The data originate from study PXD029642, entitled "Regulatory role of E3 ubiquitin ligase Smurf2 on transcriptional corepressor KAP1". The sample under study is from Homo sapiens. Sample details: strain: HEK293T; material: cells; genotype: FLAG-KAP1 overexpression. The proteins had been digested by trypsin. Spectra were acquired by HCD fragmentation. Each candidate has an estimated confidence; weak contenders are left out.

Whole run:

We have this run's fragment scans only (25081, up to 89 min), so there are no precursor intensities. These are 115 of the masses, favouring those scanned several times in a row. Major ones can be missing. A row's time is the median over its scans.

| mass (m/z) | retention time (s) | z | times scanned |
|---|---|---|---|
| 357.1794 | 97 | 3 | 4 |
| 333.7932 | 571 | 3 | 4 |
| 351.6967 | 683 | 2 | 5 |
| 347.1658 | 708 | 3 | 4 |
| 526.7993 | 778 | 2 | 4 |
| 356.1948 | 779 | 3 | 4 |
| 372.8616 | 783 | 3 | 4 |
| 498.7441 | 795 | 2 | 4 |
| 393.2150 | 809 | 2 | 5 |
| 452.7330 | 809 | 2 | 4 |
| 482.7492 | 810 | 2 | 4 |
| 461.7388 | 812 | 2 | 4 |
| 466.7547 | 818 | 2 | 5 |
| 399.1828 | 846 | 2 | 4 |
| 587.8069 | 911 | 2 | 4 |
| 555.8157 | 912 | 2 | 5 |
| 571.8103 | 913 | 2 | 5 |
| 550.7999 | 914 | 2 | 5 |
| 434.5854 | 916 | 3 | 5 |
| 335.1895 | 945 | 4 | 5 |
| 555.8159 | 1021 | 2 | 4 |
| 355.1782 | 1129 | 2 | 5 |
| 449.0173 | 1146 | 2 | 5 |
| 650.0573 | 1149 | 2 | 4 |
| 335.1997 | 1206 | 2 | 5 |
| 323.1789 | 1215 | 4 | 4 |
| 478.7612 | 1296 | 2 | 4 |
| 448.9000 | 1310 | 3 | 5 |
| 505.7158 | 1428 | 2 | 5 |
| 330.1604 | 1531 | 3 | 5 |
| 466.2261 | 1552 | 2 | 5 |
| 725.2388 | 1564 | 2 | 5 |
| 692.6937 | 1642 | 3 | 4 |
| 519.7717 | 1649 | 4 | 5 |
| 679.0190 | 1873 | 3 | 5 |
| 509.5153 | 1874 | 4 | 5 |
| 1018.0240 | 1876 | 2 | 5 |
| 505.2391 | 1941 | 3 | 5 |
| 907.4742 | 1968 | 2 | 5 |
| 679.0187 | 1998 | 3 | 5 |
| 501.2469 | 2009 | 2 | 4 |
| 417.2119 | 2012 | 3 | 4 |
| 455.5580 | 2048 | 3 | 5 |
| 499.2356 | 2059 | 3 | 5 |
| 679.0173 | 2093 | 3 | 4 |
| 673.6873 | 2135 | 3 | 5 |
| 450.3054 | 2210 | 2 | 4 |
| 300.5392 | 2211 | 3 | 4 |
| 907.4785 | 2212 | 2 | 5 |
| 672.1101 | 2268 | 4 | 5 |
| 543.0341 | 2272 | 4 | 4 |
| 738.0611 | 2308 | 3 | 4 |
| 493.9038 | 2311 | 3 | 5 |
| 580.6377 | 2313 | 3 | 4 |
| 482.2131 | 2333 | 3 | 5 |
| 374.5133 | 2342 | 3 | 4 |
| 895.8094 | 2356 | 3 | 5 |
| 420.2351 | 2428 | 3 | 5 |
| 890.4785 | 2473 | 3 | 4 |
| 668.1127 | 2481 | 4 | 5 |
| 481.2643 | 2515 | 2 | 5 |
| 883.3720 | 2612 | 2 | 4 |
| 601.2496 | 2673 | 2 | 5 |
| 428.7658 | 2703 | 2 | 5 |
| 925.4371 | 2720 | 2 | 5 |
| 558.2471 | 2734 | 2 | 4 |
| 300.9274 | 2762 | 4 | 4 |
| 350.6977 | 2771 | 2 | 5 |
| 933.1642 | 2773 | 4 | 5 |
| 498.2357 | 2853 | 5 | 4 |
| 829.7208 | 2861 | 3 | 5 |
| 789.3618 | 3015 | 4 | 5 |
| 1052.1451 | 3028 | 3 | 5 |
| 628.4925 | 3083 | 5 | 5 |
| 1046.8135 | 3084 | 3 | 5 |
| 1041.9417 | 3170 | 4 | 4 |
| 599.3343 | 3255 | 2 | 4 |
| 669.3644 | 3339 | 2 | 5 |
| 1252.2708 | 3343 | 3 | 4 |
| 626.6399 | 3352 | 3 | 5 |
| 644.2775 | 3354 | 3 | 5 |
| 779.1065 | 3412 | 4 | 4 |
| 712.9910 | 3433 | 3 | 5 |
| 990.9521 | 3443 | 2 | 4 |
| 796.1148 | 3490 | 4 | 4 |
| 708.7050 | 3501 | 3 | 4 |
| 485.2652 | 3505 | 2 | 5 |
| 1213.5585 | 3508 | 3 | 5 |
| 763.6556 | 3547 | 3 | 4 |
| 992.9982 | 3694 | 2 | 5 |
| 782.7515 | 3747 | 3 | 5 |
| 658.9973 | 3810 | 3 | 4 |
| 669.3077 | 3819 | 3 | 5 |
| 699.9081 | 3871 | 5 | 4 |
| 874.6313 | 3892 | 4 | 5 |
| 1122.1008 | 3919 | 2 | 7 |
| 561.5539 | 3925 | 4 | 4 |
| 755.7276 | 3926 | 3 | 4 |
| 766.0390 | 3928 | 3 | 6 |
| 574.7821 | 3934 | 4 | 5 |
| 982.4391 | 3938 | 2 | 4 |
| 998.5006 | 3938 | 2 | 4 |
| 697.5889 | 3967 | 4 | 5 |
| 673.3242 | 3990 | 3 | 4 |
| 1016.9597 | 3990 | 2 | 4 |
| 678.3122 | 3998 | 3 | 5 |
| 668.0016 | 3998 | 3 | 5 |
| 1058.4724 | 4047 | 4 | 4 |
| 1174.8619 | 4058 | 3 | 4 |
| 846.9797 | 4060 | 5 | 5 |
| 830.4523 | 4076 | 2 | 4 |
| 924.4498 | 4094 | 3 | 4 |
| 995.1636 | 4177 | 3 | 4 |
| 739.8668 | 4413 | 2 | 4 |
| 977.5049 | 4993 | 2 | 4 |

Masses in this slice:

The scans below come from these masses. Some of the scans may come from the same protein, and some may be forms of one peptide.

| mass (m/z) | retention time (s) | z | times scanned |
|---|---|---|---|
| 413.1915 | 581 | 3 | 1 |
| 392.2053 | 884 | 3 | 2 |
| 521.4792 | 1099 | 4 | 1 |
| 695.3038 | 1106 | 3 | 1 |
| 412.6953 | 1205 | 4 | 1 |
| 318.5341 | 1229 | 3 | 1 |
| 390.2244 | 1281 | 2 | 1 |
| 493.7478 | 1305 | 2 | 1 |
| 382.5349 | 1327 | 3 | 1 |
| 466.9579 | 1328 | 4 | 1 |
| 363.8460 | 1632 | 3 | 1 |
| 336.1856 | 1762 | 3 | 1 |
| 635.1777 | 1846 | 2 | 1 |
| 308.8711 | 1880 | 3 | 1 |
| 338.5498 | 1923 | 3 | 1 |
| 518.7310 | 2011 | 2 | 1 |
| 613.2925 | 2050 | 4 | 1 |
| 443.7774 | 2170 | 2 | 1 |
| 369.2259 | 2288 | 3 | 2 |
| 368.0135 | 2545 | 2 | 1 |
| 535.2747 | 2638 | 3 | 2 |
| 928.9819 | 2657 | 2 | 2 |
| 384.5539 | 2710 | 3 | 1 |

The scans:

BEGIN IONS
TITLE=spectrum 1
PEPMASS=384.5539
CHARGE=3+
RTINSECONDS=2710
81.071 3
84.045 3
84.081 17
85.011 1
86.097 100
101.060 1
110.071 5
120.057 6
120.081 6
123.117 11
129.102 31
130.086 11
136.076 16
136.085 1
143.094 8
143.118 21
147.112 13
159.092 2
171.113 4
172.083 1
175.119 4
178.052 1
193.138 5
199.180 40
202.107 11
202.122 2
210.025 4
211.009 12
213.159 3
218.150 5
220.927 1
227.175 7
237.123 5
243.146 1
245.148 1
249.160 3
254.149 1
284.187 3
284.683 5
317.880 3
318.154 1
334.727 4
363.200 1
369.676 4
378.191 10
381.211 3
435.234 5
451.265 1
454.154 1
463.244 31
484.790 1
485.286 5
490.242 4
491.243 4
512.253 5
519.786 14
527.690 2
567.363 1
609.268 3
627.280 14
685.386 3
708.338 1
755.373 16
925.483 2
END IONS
Fragment assignments: y1 +K = 147.112, y2 +A = 218.150, y3 +Y = 381.211, y4 +M = 512.253, y5 +D = 627.280, y6 +K = 755.373, y6^2 = 378.191, y8 +GI = 925.483, y8^2 = 463.244, y9^2 +I = 519.786, b2 +LI = 227.175, y1-H2O = 129.102, y1-NH3 = 130.086, y3-H2O = 363.200, y5-H2O = 609.268, y6-NH3^2 = 369.676, a2 = 199.180, internal IG-CO = 143.118, internal IG = 171.113, imm(K-NH3) = 84.081, imm(L/I) = 86.097, imm(Y) = 136.076
Call: LIGIKDMYAK (99%)
Protein: Small ribosomal subunit protein uS5m (MRPS5, P82675)

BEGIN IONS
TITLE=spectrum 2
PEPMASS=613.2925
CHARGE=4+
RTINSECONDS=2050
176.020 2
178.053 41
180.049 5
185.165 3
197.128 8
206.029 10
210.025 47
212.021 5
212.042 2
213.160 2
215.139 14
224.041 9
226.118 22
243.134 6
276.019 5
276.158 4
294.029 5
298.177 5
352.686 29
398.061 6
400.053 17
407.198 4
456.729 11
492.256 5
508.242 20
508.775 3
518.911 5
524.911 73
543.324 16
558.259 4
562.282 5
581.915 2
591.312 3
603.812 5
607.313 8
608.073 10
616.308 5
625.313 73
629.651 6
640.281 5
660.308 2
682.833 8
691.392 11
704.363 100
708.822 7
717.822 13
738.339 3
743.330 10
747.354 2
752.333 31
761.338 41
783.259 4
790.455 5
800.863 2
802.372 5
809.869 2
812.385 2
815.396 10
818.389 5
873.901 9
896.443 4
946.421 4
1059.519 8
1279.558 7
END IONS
Fragment assignments: none made
Call: no confident match

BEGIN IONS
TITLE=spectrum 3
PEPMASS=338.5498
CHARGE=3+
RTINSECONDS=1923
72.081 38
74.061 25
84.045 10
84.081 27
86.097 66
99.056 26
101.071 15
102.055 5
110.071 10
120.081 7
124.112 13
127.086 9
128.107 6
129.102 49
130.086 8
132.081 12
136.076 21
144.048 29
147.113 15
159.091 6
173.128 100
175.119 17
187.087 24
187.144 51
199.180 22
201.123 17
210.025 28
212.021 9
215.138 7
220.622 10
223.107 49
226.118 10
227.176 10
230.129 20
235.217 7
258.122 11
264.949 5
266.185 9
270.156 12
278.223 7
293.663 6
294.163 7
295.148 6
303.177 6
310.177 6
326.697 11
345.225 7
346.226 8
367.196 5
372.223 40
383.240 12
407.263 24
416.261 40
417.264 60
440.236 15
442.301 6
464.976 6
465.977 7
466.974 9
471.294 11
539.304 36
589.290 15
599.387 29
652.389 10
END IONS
Fragment assignments: y1 +K = 147.113, y1^2 = 74.061, y3 +PQ = 372.223, y4 +V = 471.294, y5 +K = 599.387, y7^2 +TI = 407.263, b2 +TV = 201.123, y1-H2O = 129.102, y1-NH3 = 130.086, a2 = 173.128, internal VTIK = 442.301, imm(V) = 72.081, imm(Q-NH3) = 84.045, imm(K-NH3) = 84.081, imm(L/I) = 86.097, imm(Q) = 101.071
Call: TVTIKVPQK (99%)
Protein: Aldehyde dehydrogenase X, mitochondrial (ALDH1B1, P30837)

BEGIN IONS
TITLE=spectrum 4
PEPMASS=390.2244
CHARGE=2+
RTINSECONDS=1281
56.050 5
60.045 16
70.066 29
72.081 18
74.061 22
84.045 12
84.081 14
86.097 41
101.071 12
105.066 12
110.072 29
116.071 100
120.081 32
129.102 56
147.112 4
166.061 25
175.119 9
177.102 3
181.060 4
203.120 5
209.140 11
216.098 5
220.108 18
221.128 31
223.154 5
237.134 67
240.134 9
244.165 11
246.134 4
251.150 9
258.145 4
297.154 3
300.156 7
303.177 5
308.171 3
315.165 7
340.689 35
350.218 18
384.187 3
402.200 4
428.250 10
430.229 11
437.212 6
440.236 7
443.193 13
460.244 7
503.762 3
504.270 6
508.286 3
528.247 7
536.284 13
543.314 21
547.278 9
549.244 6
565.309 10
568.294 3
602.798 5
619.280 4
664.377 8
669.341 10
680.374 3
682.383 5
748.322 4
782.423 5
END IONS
Fragment assignments: y1 +P = 116.071, y2 +K = 244.165, y4 +GE = 430.229, y5 +I = 543.314, y6 +H = 680.374, y6^2 = 340.689, b2 +VH = 237.134, b3 +I = 350.218, b5 +GE = 536.284, b6 +K = 664.377, a2 = 209.140, a5 = 508.286, internal HI-CO = 223.154, internal EK-H2O = 240.134, internal HI = 251.150, internal EK = 258.145, internal GEK-H2O = 297.154, internal IGE = 300.156, internal HIG = 308.171, internal GEK = 315.165, internal IGEK = 428.250, internal HIGE = 437.212, imm(P) = 70.066, imm(V) = 72.081, imm(E-H2O) = 84.045, imm(K-NH3) = 84.081, imm(L/I) = 86.097, imm(H) = 110.072
Call: VHIGEKP (95%)
Protein: Zinc finger protein 1 homolog (ZFP1, Q6P2D0) (or a close relative)

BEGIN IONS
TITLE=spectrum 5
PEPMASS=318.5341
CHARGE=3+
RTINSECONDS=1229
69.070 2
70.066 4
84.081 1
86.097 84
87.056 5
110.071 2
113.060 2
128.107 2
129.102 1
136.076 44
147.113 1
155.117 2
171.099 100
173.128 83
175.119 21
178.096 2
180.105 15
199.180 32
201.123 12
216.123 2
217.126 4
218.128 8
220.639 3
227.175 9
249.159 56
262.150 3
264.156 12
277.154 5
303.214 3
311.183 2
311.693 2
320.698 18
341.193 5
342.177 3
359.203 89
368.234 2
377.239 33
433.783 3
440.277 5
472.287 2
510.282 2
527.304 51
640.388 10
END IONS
Fragment assignments: y1 +R = 175.119, y2 +K = 303.214, y3^2 +H = 220.639, y4 +S = 527.304, y4^2 = 264.156, y5 +I = 640.388, y5^2 = 320.698, y6^2 +L = 377.239, y7^2 +L = 433.783, b2 +SL = 201.123, y4-NH3 = 510.282, y5-H2O^2 = 311.693, y6-H2O^2 = 368.234, a2 = 173.128, internal LL-CO = 199.180, internal LL = 227.175, imm(K-NH3) = 84.081, imm(L/I) = 86.097, imm(H) = 110.071
Call: SLLISHKR (99%)
Protein: Zinc finger protein 1 homolog (ZFP1, Q6P2D0)

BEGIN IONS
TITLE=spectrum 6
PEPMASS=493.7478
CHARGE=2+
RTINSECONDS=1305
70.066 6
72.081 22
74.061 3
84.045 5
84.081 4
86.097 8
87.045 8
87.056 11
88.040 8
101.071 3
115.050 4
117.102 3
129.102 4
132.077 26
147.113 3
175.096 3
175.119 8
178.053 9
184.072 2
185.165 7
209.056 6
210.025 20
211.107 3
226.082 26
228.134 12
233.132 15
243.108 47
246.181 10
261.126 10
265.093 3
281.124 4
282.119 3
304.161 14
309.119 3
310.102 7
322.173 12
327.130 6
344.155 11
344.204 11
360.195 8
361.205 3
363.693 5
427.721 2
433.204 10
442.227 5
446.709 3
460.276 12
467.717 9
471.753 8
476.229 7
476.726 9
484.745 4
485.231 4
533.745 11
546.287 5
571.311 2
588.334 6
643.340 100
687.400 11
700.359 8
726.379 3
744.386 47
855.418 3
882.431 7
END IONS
Fragment assignments: y1 +R = 175.119, y2 +E = 304.161, y3 +E = 433.204, y4 +I = 546.287, y5 +P = 643.340, y5^2 = 322.173, y6 +T = 744.386, b2 +NQ = 243.108, b3 +T = 344.155, y6-H2O = 726.379, y6-H2O^2 = 363.693, y7-NH3 = 855.418, y7-H2O^2 = 427.721, b2-NH3 = 226.082, b3-NH3 = 327.130, a1 = 87.056, p-H2O^2 = 484.745, p-NH3^2 = 485.231, imm(P) = 70.066, imm(T) = 74.061, imm(E-H2O) = 84.045, imm(L/I) = 86.097, imm(Q) = 101.071
Call: NQTPIEER (99%)
Protein: Zinc finger protein 1 homolog (ZFP1, Q6P2D0)

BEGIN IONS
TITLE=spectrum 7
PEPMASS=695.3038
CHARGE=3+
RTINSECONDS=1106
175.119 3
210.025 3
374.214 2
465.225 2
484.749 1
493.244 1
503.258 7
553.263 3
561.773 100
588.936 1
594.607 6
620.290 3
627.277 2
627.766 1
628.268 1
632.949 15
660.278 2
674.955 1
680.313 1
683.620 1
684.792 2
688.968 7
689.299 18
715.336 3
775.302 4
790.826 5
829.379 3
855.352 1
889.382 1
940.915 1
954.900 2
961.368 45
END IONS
Fragment assignments: y1 +R = 175.119, y3 +QA = 374.214, y4 +E = 503.258, y6 +PD = 715.336, y7 +N = 829.379, y8^2 +R = 493.244, y9^2 +H = 561.773, y14^3 = 594.607, y15^3 +D = 632.949, b8 = 961.368, b10^2 +HR = 627.766, b11^2 +N = 684.792, b13^2 +PD = 790.826, b14^2 +E = 855.352, b16^2 +QA = 954.900, y9-NH3^2 = 553.263, p-H2O^3 = 688.968, p-NH3^3 = 689.299, b10^2 13C = 628.268
Call: ADDQMERDHRNPDEQAR selected as M+1 (90%)
Protein: Zinc finger protein 1 homolog (ZFP1, Q6P2D0)

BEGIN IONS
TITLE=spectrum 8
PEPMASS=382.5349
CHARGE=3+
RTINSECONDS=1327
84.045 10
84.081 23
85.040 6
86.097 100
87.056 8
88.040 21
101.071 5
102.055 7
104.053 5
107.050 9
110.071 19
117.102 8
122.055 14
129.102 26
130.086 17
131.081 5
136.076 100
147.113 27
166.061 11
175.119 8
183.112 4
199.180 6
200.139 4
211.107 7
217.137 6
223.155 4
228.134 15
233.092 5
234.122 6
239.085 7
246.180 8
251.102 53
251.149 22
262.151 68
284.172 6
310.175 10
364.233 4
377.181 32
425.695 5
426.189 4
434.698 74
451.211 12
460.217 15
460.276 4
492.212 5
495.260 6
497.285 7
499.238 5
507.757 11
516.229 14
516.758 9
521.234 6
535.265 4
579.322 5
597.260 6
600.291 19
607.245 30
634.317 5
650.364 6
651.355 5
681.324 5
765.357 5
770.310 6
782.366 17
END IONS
Fragment assignments: y1 +K = 147.113, y2 +Y = 310.175, y4 +NA = 495.260, y6 +GE = 681.324, y7 +T = 782.366, y8^2 +H = 460.217, y9^2 +I = 516.758, b3 +IIH = 364.233, y1-H2O = 129.102, y1-NH3 = 130.086, y8-H2O^2 = 451.211, y9-H2O^2 = 507.757, a2 = 199.180, imm(E-H2O) = 84.045, imm(K-NH3) = 84.081, imm(L/I) = 86.097, imm(N) = 87.056, imm(E) = 102.055, imm(H) = 110.071, imm(Y) = 136.076
Call: IIHTGENAYK (99%)
Protein: Zinc finger protein 724 (ZNF724, A8MTY0)

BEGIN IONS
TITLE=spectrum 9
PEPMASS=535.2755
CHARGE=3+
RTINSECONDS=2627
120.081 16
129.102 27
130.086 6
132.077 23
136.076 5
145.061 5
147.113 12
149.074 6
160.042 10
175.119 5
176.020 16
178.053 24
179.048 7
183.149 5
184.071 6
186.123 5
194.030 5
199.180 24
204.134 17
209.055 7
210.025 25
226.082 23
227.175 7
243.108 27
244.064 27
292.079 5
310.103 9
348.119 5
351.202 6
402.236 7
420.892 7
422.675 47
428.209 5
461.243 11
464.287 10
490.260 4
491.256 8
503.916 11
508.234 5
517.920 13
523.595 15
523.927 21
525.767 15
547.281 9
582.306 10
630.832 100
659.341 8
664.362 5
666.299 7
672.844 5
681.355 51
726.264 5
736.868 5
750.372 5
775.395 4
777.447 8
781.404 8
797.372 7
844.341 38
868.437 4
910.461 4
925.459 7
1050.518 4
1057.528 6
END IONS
Compared with scan 6, the neutral mass is about 617.32 Da heavier. Shared peaks include that scan's b2. Moved by the same mass, divided by the ion's charge: scan 6's y3 to 1050.518 (y9 here), y5^2 to 630.832 (y11^2 here).
Fragment assignments: y1 +K = 147.113, y2 +G = 204.134, y3 +F = 351.202, y4 +L = 464.287, y8^2 = 461.243, y9 +E = 1050.518, y9^2 = 525.767, y10^2 +I = 582.306, y11^2 +P = 630.832, y11^3 = 420.892, y12^2 +T = 681.355, b2 +NQ = 243.108, y1-H2O = 129.102, y1-NH3 = 130.086, y2-H2O = 186.123, y12-NH3^2 = 672.844, y13-NH3^2 = 736.868, b2-NH3 = 226.082, imm(F) = 120.081
Call: NQTPIEERGDLFGK (99%)
Protein: Zinc finger protein 1 homolog (ZFP1, Q6P2D0)

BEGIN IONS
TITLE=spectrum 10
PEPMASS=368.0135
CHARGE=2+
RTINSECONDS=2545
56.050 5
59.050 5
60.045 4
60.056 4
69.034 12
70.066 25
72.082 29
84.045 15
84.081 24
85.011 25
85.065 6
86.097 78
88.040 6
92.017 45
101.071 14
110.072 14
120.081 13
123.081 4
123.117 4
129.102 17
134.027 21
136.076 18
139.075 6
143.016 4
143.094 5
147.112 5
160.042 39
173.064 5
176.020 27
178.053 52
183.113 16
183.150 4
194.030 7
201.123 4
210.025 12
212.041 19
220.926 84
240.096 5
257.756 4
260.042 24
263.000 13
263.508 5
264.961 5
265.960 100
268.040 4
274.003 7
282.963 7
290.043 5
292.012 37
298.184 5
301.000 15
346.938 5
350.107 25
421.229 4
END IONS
Fragment assignments: none made
Call: no peptide assigned

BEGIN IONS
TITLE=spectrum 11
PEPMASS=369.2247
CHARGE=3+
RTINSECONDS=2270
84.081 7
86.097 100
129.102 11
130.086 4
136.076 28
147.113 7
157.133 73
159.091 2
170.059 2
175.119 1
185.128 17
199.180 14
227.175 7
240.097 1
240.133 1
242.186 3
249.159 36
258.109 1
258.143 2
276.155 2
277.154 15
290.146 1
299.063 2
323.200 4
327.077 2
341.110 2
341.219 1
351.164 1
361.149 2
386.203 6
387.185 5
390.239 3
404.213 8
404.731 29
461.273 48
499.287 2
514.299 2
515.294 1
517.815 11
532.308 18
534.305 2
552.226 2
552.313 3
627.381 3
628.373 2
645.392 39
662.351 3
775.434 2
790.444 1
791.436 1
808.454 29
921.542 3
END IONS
Fragment assignments: y1 +K = 147.113, y2 +E = 276.155, y3 +Q = 404.213, y4 +K = 532.308, y5 +L = 645.392, y5^2 = 323.200, y6 +Y = 808.454, y6^2 = 404.731, y7 +L = 921.542, y8^2 +L = 517.815, b2 +AL = 185.128, b4 +LY = 461.273, y1-H2O = 129.102, y1-NH3 = 130.086, y2-H2O = 258.143, y3-H2O = 386.203, y3-NH3 = 387.185, y4-H2O = 514.299, y5-H2O = 627.381, y6-H2O = 790.444, y6-NH3 = 791.436, a2 = 157.133, internal LL-CO = 199.180, internal LL = 227.175, internal QE-H2O = 240.097, internal LK = 242.186, internal LY-CO = 249.159, internal QE = 258.109, internal LY = 277.154, internal LLY = 390.239, internal LKQE = 499.287, imm(K-NH3) = 84.081, imm(L/I) = 86.097, imm(Y) = 136.076
Call: ALLYLKQEK (99%)
Protein: Zinc finger protein 1 homolog (ZFP1, Q6P2D0)

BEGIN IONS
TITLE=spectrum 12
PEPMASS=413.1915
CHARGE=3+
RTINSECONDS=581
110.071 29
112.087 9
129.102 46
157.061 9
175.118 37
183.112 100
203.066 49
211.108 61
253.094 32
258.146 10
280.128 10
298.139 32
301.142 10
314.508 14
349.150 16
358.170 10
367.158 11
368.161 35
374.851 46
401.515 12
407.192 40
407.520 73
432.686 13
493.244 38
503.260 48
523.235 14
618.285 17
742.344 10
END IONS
Fragment assignments: y1 +R = 175.118, y4 +EQA = 503.260, y5 +D = 618.285, y6^2 +P = 358.170, y8^2 +RN = 493.244, y9^3 +H = 374.851, b2 +DH = 253.094, b4 +RN = 523.235, b6^2 +PD = 368.161, b7^2 +E = 432.686, p-H2O^3 = 407.192, p-NH3^3 = 407.520, imm(H) = 110.071, imm(R-NH3) = 112.087
Call: DHRNPDEQAR (99%)
Protein: Zinc finger protein 1 homolog (ZFP1, Q6P2D0)

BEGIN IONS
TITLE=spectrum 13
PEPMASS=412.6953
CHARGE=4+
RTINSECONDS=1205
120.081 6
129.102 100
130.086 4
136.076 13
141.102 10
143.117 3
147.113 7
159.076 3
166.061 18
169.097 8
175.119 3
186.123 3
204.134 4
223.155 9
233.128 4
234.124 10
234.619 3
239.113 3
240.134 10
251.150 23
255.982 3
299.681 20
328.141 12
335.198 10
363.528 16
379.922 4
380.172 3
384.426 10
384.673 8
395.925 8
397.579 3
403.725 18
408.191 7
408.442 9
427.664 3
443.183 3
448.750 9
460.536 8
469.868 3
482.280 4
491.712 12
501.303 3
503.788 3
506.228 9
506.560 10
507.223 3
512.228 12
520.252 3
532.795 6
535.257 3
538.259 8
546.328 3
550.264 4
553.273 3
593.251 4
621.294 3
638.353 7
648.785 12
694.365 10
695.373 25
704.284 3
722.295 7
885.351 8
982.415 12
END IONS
Fragment assignments: y1 +K = 147.113, y2 +G = 204.134, y5 +AEC = 507.223, y8 +FQC = 885.351, y8^2 = 443.183, y9 +P = 982.415, y9^2 = 491.712, y12^2 +GEK = 648.785, y14^3 +HT = 512.228, y14^4 = 384.426, b2 +IH = 251.150, b5 +TGE = 538.259, y1-H2O = 129.102, y1-NH3 = 130.086, y2-H2O = 186.123, b5-H2O = 520.252, a2 = 223.155, p-H2O^4 = 408.191, p-NH3^4 = 408.442, imm(F) = 120.081, y14^4 13C = 384.673
Call: IHTGEKPFQCAECGK (99%)
Protein: Zinc finger and SCAN domain-containing protein 2 (ZSCAN2, Q7Z7L9)

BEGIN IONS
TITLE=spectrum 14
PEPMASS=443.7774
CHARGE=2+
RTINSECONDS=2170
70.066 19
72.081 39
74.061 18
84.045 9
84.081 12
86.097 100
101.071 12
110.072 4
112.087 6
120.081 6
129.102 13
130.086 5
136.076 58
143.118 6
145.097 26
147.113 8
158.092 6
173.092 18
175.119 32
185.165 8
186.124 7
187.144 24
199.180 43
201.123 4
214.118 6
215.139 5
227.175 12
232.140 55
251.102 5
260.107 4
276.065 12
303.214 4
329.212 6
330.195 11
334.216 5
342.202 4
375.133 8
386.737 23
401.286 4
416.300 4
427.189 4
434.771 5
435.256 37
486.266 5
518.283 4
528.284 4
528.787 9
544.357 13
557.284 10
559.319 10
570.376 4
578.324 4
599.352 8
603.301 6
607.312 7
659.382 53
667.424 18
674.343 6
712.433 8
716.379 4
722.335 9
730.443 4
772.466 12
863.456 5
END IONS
Fragment assignments: y1 +R = 175.119, y3 +LL = 401.286, y6 +LSE = 730.443, b4 = 486.266, b5 +L = 599.352, b6 +L = 712.433, y1-NH3 = 158.092, p-H2O^2 = 434.771, imm(E-H2O) = 84.045, imm(L/I) = 86.097, imm(R-NH3) = 112.087
Call: RLSELLR (15%); or ILDLQRK selected as M+1 (10%); or other (75%)
Protein: Heat shock protein HSP 90-beta (HSP90AB1, P08238) (or a close relative), if the peptide is right

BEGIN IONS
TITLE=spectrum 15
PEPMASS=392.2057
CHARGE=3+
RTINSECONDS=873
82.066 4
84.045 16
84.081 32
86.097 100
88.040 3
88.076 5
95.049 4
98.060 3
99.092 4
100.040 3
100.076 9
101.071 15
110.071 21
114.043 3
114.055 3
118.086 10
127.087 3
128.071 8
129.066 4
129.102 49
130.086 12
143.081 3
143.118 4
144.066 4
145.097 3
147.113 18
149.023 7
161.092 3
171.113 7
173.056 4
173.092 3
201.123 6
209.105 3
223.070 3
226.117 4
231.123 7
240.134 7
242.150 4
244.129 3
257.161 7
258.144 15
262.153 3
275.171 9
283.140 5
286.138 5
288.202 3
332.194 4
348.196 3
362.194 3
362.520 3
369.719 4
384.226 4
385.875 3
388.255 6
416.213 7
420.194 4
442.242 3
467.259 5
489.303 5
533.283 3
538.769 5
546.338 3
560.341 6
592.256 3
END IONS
Fragment assignments: none made
Call: no reliable match

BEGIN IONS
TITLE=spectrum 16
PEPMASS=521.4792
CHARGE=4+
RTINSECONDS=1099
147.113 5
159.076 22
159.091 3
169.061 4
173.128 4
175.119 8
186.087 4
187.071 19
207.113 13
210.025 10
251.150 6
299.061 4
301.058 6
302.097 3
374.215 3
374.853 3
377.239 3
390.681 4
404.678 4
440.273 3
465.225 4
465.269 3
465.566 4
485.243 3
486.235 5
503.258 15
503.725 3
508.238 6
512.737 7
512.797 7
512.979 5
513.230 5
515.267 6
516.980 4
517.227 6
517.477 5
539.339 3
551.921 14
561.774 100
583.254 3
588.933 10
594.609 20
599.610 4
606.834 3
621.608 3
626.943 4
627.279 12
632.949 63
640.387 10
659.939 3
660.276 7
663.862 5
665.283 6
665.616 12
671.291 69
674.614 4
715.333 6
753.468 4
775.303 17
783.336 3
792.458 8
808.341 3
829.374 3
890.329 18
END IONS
Against scan 12, the neutral mass is about 845.34 Da heavier. Shared peaks include that scan's y1, y4 and y9^3.
Fragment assignments: y1 +R = 175.119, y3 +QA = 374.215, y4 +E = 503.258, y6 +PD = 715.333, y7 +N = 829.374, y9^2 +HR = 561.774, y9^3 = 374.853, y11^3 +RD = 465.225, y12^3 +E = 508.238, y13^3 +M = 551.921, y14^3 +Q = 594.609, y15^3 +D = 632.949, y16^3 +D = 671.291, b2 +AD = 187.071, b3 +D = 302.097, y4-H2O = 485.243, y4-NH3 = 486.235, b2-H2O = 169.061, a2 = 159.076, p-H2O^4 = 516.980, p-NH3^4 = 517.227, p-NH3^4 13C = 517.477
Call: ADDQMERDHRNPDEQAR (99%)
Protein: Zinc finger protein 1 homolog (ZFP1, Q6P2D0)
Likely interfering peptide: SFNHNAHLTVHKR (3+, m/z 520.94): y3 = 440.273, y4 = 539.339, y5 = 640.387, y6 = 753.468

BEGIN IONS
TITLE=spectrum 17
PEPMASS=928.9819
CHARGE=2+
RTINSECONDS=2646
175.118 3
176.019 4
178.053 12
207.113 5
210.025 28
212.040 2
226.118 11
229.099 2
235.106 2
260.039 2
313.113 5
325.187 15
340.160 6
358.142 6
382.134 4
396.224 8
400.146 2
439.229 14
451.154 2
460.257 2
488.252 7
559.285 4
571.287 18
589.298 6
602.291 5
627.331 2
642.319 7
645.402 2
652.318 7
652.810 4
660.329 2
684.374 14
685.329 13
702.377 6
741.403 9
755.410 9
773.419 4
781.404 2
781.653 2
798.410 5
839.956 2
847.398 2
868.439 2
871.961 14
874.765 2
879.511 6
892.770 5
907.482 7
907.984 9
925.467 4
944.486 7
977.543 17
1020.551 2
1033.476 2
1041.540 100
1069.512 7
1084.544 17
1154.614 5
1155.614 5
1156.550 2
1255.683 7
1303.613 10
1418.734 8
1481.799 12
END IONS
Fragment assignments: y8 = 944.486, y9 +P = 1041.540, y10 +I = 1154.614, y11 +T = 1255.683, y12 +Y = 1418.734, y15^2 +PQV = 871.961, b3 +[+43.0058]-APQ = 340.160, b4 +V = 439.229, b5 +Y = 602.291, y9-CH4SO = 977.543, y15-CH4SO^2 = 839.956, b6-H2O = 685.329, b7-H2O = 798.410, internal PQV = 325.187, internal PQVY = 488.252, internal PQVYT = 589.298, internal PQVYTI = 702.377, y10 13C = 1155.614
Call: [+43.0058]-APQVYTIPPPKEQM[+15.9949]AK (40%); or other (60%)

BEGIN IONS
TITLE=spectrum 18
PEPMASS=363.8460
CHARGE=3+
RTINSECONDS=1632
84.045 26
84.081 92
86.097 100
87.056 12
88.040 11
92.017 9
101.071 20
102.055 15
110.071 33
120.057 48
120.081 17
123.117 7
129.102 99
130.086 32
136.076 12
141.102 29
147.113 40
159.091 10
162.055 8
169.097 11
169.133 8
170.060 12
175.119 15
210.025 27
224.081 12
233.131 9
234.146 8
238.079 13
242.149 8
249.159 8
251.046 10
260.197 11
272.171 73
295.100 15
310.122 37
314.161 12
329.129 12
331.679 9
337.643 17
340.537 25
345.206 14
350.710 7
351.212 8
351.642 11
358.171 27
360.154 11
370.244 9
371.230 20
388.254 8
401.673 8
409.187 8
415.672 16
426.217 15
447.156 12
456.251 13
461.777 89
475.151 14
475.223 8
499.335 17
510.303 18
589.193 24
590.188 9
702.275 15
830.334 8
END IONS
Fragment assignments: y1 +K = 147.113, y2 +L = 260.197, y3 +Q = 388.254, b4 = 475.151, b4^2 = 238.079, b5 +N = 589.193, b5^2 = 295.100, b6 +L = 702.275, b6^2 = 351.642, b7 +Q = 830.334, b7^2 = 415.672, y1-H2O = 129.102, y1-NH3 = 130.086, y3-H2O = 370.244, y3-NH3 = 371.230, a4 = 447.156, p-NH3^3 = 358.171, imm(Q-NH3) = 84.045, imm(K-NH3) = 84.081, imm(L/I) = 86.097, imm(N) = 87.056, imm(Q) = 101.071, imm(H) = 110.071
Call: C[+39.9949]GHHNLQLK (70%); or other (30%)
Protein: Zinc finger protein 724 (ZNF724, A8MTY0), if the peptide is right

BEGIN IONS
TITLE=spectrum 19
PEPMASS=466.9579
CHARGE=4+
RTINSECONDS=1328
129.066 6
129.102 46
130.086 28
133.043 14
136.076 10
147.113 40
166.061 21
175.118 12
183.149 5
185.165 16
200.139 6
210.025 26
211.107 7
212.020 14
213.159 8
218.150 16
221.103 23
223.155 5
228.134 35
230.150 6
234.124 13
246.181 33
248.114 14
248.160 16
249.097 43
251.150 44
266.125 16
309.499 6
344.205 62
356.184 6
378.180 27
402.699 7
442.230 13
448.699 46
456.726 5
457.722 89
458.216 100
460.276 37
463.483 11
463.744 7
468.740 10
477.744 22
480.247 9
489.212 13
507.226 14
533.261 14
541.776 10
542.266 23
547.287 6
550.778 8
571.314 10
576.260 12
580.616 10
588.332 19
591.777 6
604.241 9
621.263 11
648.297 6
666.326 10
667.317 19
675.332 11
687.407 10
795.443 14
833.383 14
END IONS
Fragment assignments: y1 +K = 147.113, y2 +A = 218.150, y3 +C[+57.0215] = 378.180, y4 +E = 507.226, y5 +N = 621.263, b2 +IH = 251.150, b8^2 = 477.744, b9^2 +E = 542.266, y1-H2O = 129.102, y1-NH3 = 130.086, y2-H2O = 200.139, y4-H2O = 489.212, y5-NH3 = 604.241, b8-H2O^2 = 468.740, b9-H2O^2 = 533.261, a2 = 223.155, imm(C(cam)) = 133.043, imm(Y) = 136.076
Call: IHTGERPYEC[+57.0215]NEC[+57.0215]AK selected as M+1 (99%)
Protein: Zinc finger protein 1 homolog (ZFP1, Q6P2D0)

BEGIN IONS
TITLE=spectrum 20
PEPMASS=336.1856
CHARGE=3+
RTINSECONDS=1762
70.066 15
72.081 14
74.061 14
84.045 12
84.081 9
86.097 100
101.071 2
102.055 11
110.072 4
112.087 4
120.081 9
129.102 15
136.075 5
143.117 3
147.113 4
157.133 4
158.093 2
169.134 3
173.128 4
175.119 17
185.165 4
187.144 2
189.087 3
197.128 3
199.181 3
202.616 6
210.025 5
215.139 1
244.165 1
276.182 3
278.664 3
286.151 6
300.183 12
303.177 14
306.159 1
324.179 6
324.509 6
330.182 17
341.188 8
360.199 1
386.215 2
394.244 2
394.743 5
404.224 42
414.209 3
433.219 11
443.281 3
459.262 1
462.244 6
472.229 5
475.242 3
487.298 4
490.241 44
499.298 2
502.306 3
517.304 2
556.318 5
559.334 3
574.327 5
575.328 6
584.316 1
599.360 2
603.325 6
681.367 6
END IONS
Fragment assignments: y1 +R = 175.119, y2 +Q = 303.177, y3 +T = 404.224, y3^2 = 202.616, y4 +L = 517.304, y5 +G = 574.327, b3 +RFE = 433.219, b4 +G = 490.241, b5 +L = 603.325, y1-NH3 = 158.093, y2-NH3 = 286.151, y3-H2O = 386.215, y4-H2O = 499.298, y5-H2O = 556.318, y5-H2O^2 = 278.664, b4-H2O = 472.229, a2 = 276.182, a4 = 462.244, a5 = 575.328, p-H2O^3 = 330.182, internal LT-CO = 187.144, internal LT-H2O = 197.128, internal LT = 215.139, imm(T) = 74.061, imm(E-H2O) = 84.045, imm(L/I) = 86.097, imm(Q) = 101.071, imm(E) = 102.055, imm(R-NH3) = 112.087, imm(F) = 120.081
Call: RFEGLTQR (99%)
Protein: Serine/threonine-protein kinase 38-like (STK38L, Q9Y2H1)

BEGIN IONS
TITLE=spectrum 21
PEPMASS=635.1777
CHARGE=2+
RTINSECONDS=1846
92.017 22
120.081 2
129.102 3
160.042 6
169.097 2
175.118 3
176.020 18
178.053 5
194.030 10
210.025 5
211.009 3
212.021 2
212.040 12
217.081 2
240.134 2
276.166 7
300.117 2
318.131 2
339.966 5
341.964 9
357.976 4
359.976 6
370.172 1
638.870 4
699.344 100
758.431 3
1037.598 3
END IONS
Fragment assignments: none made
Call: no confident match

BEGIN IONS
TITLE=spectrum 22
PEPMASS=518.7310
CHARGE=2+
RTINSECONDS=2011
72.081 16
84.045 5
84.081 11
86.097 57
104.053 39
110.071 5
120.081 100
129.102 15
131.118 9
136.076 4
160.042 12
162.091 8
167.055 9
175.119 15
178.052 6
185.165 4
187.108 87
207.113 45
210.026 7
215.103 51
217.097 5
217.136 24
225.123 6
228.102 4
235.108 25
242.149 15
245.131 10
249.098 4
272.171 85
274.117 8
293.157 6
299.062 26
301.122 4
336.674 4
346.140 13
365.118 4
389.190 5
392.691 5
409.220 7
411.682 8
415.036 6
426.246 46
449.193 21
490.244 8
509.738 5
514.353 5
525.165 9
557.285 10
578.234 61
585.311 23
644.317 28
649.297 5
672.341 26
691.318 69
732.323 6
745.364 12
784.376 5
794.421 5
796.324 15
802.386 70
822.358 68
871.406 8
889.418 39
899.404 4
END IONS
Fragment assignments: y1 +R = 175.119, y3 +NC[+57.0215] = 449.193, y4 +E = 578.234, y5 +L = 691.318, y6 +M = 822.358, y6^2 = 411.682, b2 +DV = 215.103, b3 +M = 346.140, a2 = 187.108, imm(V) = 72.081, imm(E-H2O) = 84.045, imm(L/I) = 86.097, imm(M) = 104.053
Call: DVMLENC[+57.0215]R (99%)
Protein: Zinc finger protein 557 (ZNF557, Q8N988) (or a close relative)

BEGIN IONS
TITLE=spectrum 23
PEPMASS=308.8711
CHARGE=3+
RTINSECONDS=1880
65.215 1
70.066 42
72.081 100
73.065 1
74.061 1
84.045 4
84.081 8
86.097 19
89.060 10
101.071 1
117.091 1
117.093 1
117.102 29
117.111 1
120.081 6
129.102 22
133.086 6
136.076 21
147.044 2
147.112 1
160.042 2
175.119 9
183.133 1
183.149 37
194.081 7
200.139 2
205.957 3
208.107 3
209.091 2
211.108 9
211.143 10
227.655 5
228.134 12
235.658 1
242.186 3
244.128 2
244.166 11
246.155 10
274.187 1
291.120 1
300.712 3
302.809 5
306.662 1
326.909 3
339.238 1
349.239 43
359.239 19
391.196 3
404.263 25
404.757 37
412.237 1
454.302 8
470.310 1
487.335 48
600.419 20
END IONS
Fragment assignments: y1 +R = 175.119, y2 +A = 246.155, y3 +L = 359.239, y4 +K = 487.335, y5 +I = 600.419, y5^2 = 300.712, y6^2 +P = 349.239, b2 +VQ = 228.134, y4-NH3 = 470.310, y4-NH3^2 = 235.658, y7-NH3^2 = 404.757, b2-NH3 = 211.108, a2 = 200.139, internal PI-CO = 183.149, internal PI = 211.143, internal IK = 242.186, internal PIK = 339.238, imm(P) = 70.066, imm(V) = 72.081, imm(Q-NH3) = 84.045, imm(K-NH3) = 84.081, imm(L/I) = 86.097, imm(Q) = 101.071
Call: VQPIKLAR (99%)
Protein: Small ribosomal subunit protein eS28 (RPS28, P62857)

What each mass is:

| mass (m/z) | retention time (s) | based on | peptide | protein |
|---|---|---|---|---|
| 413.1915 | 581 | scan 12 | DHRNPDEQAR | ZFP1 |
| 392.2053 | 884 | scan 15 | unassigned | - |
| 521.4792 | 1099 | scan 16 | ADDQMERDHRNPDEQAR | ZFP1 |
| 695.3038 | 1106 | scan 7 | ADDQMERDHRNPDEQAR selected as M+1 | ZFP1 |
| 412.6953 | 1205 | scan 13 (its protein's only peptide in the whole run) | IHTGEKPFQCAECGK | ZSCAN2 (rests on one peptide) |
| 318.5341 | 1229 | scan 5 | SLLISHKR | ZFP1 |
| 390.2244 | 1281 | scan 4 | VHIGEKP | ZFP1 (or a close relative) |
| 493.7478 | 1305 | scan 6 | NQTPIEER | ZFP1 |
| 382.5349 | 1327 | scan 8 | IIHTGENAYK | ZNF724 |
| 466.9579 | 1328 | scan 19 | IHTGERPYEC[+57.0215]NEC[+57.0215]AK selected as M+1 | ZFP1 |
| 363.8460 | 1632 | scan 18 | C[+39.9949]GHHNLQLK (uncertain) | ZNF724, if the peptide is right |
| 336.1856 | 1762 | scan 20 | RFEGLTQR | STK38L |
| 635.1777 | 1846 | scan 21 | unassigned | - |
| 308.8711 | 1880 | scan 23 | VQPIKLAR | RPS28 |
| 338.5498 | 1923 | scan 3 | TVTIKVPQK | ALDH1B1 |
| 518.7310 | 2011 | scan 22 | DVMLENC[+57.0215]R | ZNF557 (or a close relative) |
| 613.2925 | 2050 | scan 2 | unassigned | - |
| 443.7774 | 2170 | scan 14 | RLSELLR (only a guess) | HSP90AB1 (or a close relative), if the peptide is right |
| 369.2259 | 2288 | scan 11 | ALLYLKQEK | ZFP1 |
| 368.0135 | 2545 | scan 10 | unassigned | - |
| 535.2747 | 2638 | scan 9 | NQTPIEERGDLFGK | ZFP1 |
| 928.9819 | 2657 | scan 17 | [+43.0058]-APQVYTIPPPKEQM[+15.9949]AK (only a guess) | - |
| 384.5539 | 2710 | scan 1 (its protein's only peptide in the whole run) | LIGIKDMYAK | MRPS5 (rests on one peptide) |

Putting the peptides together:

- Scans 4, 5, 6, 7, 9, 11, 12, 16 and 19: 8 peptides of Zinc finger protein 1 homolog (ZFP1, Q6P2D0). These scans cover residues 52-68, 75-88, 140-148, 197-204, 289-303 and 401-407 of its 407 residues. 1 of the peptides could also come from a close relative.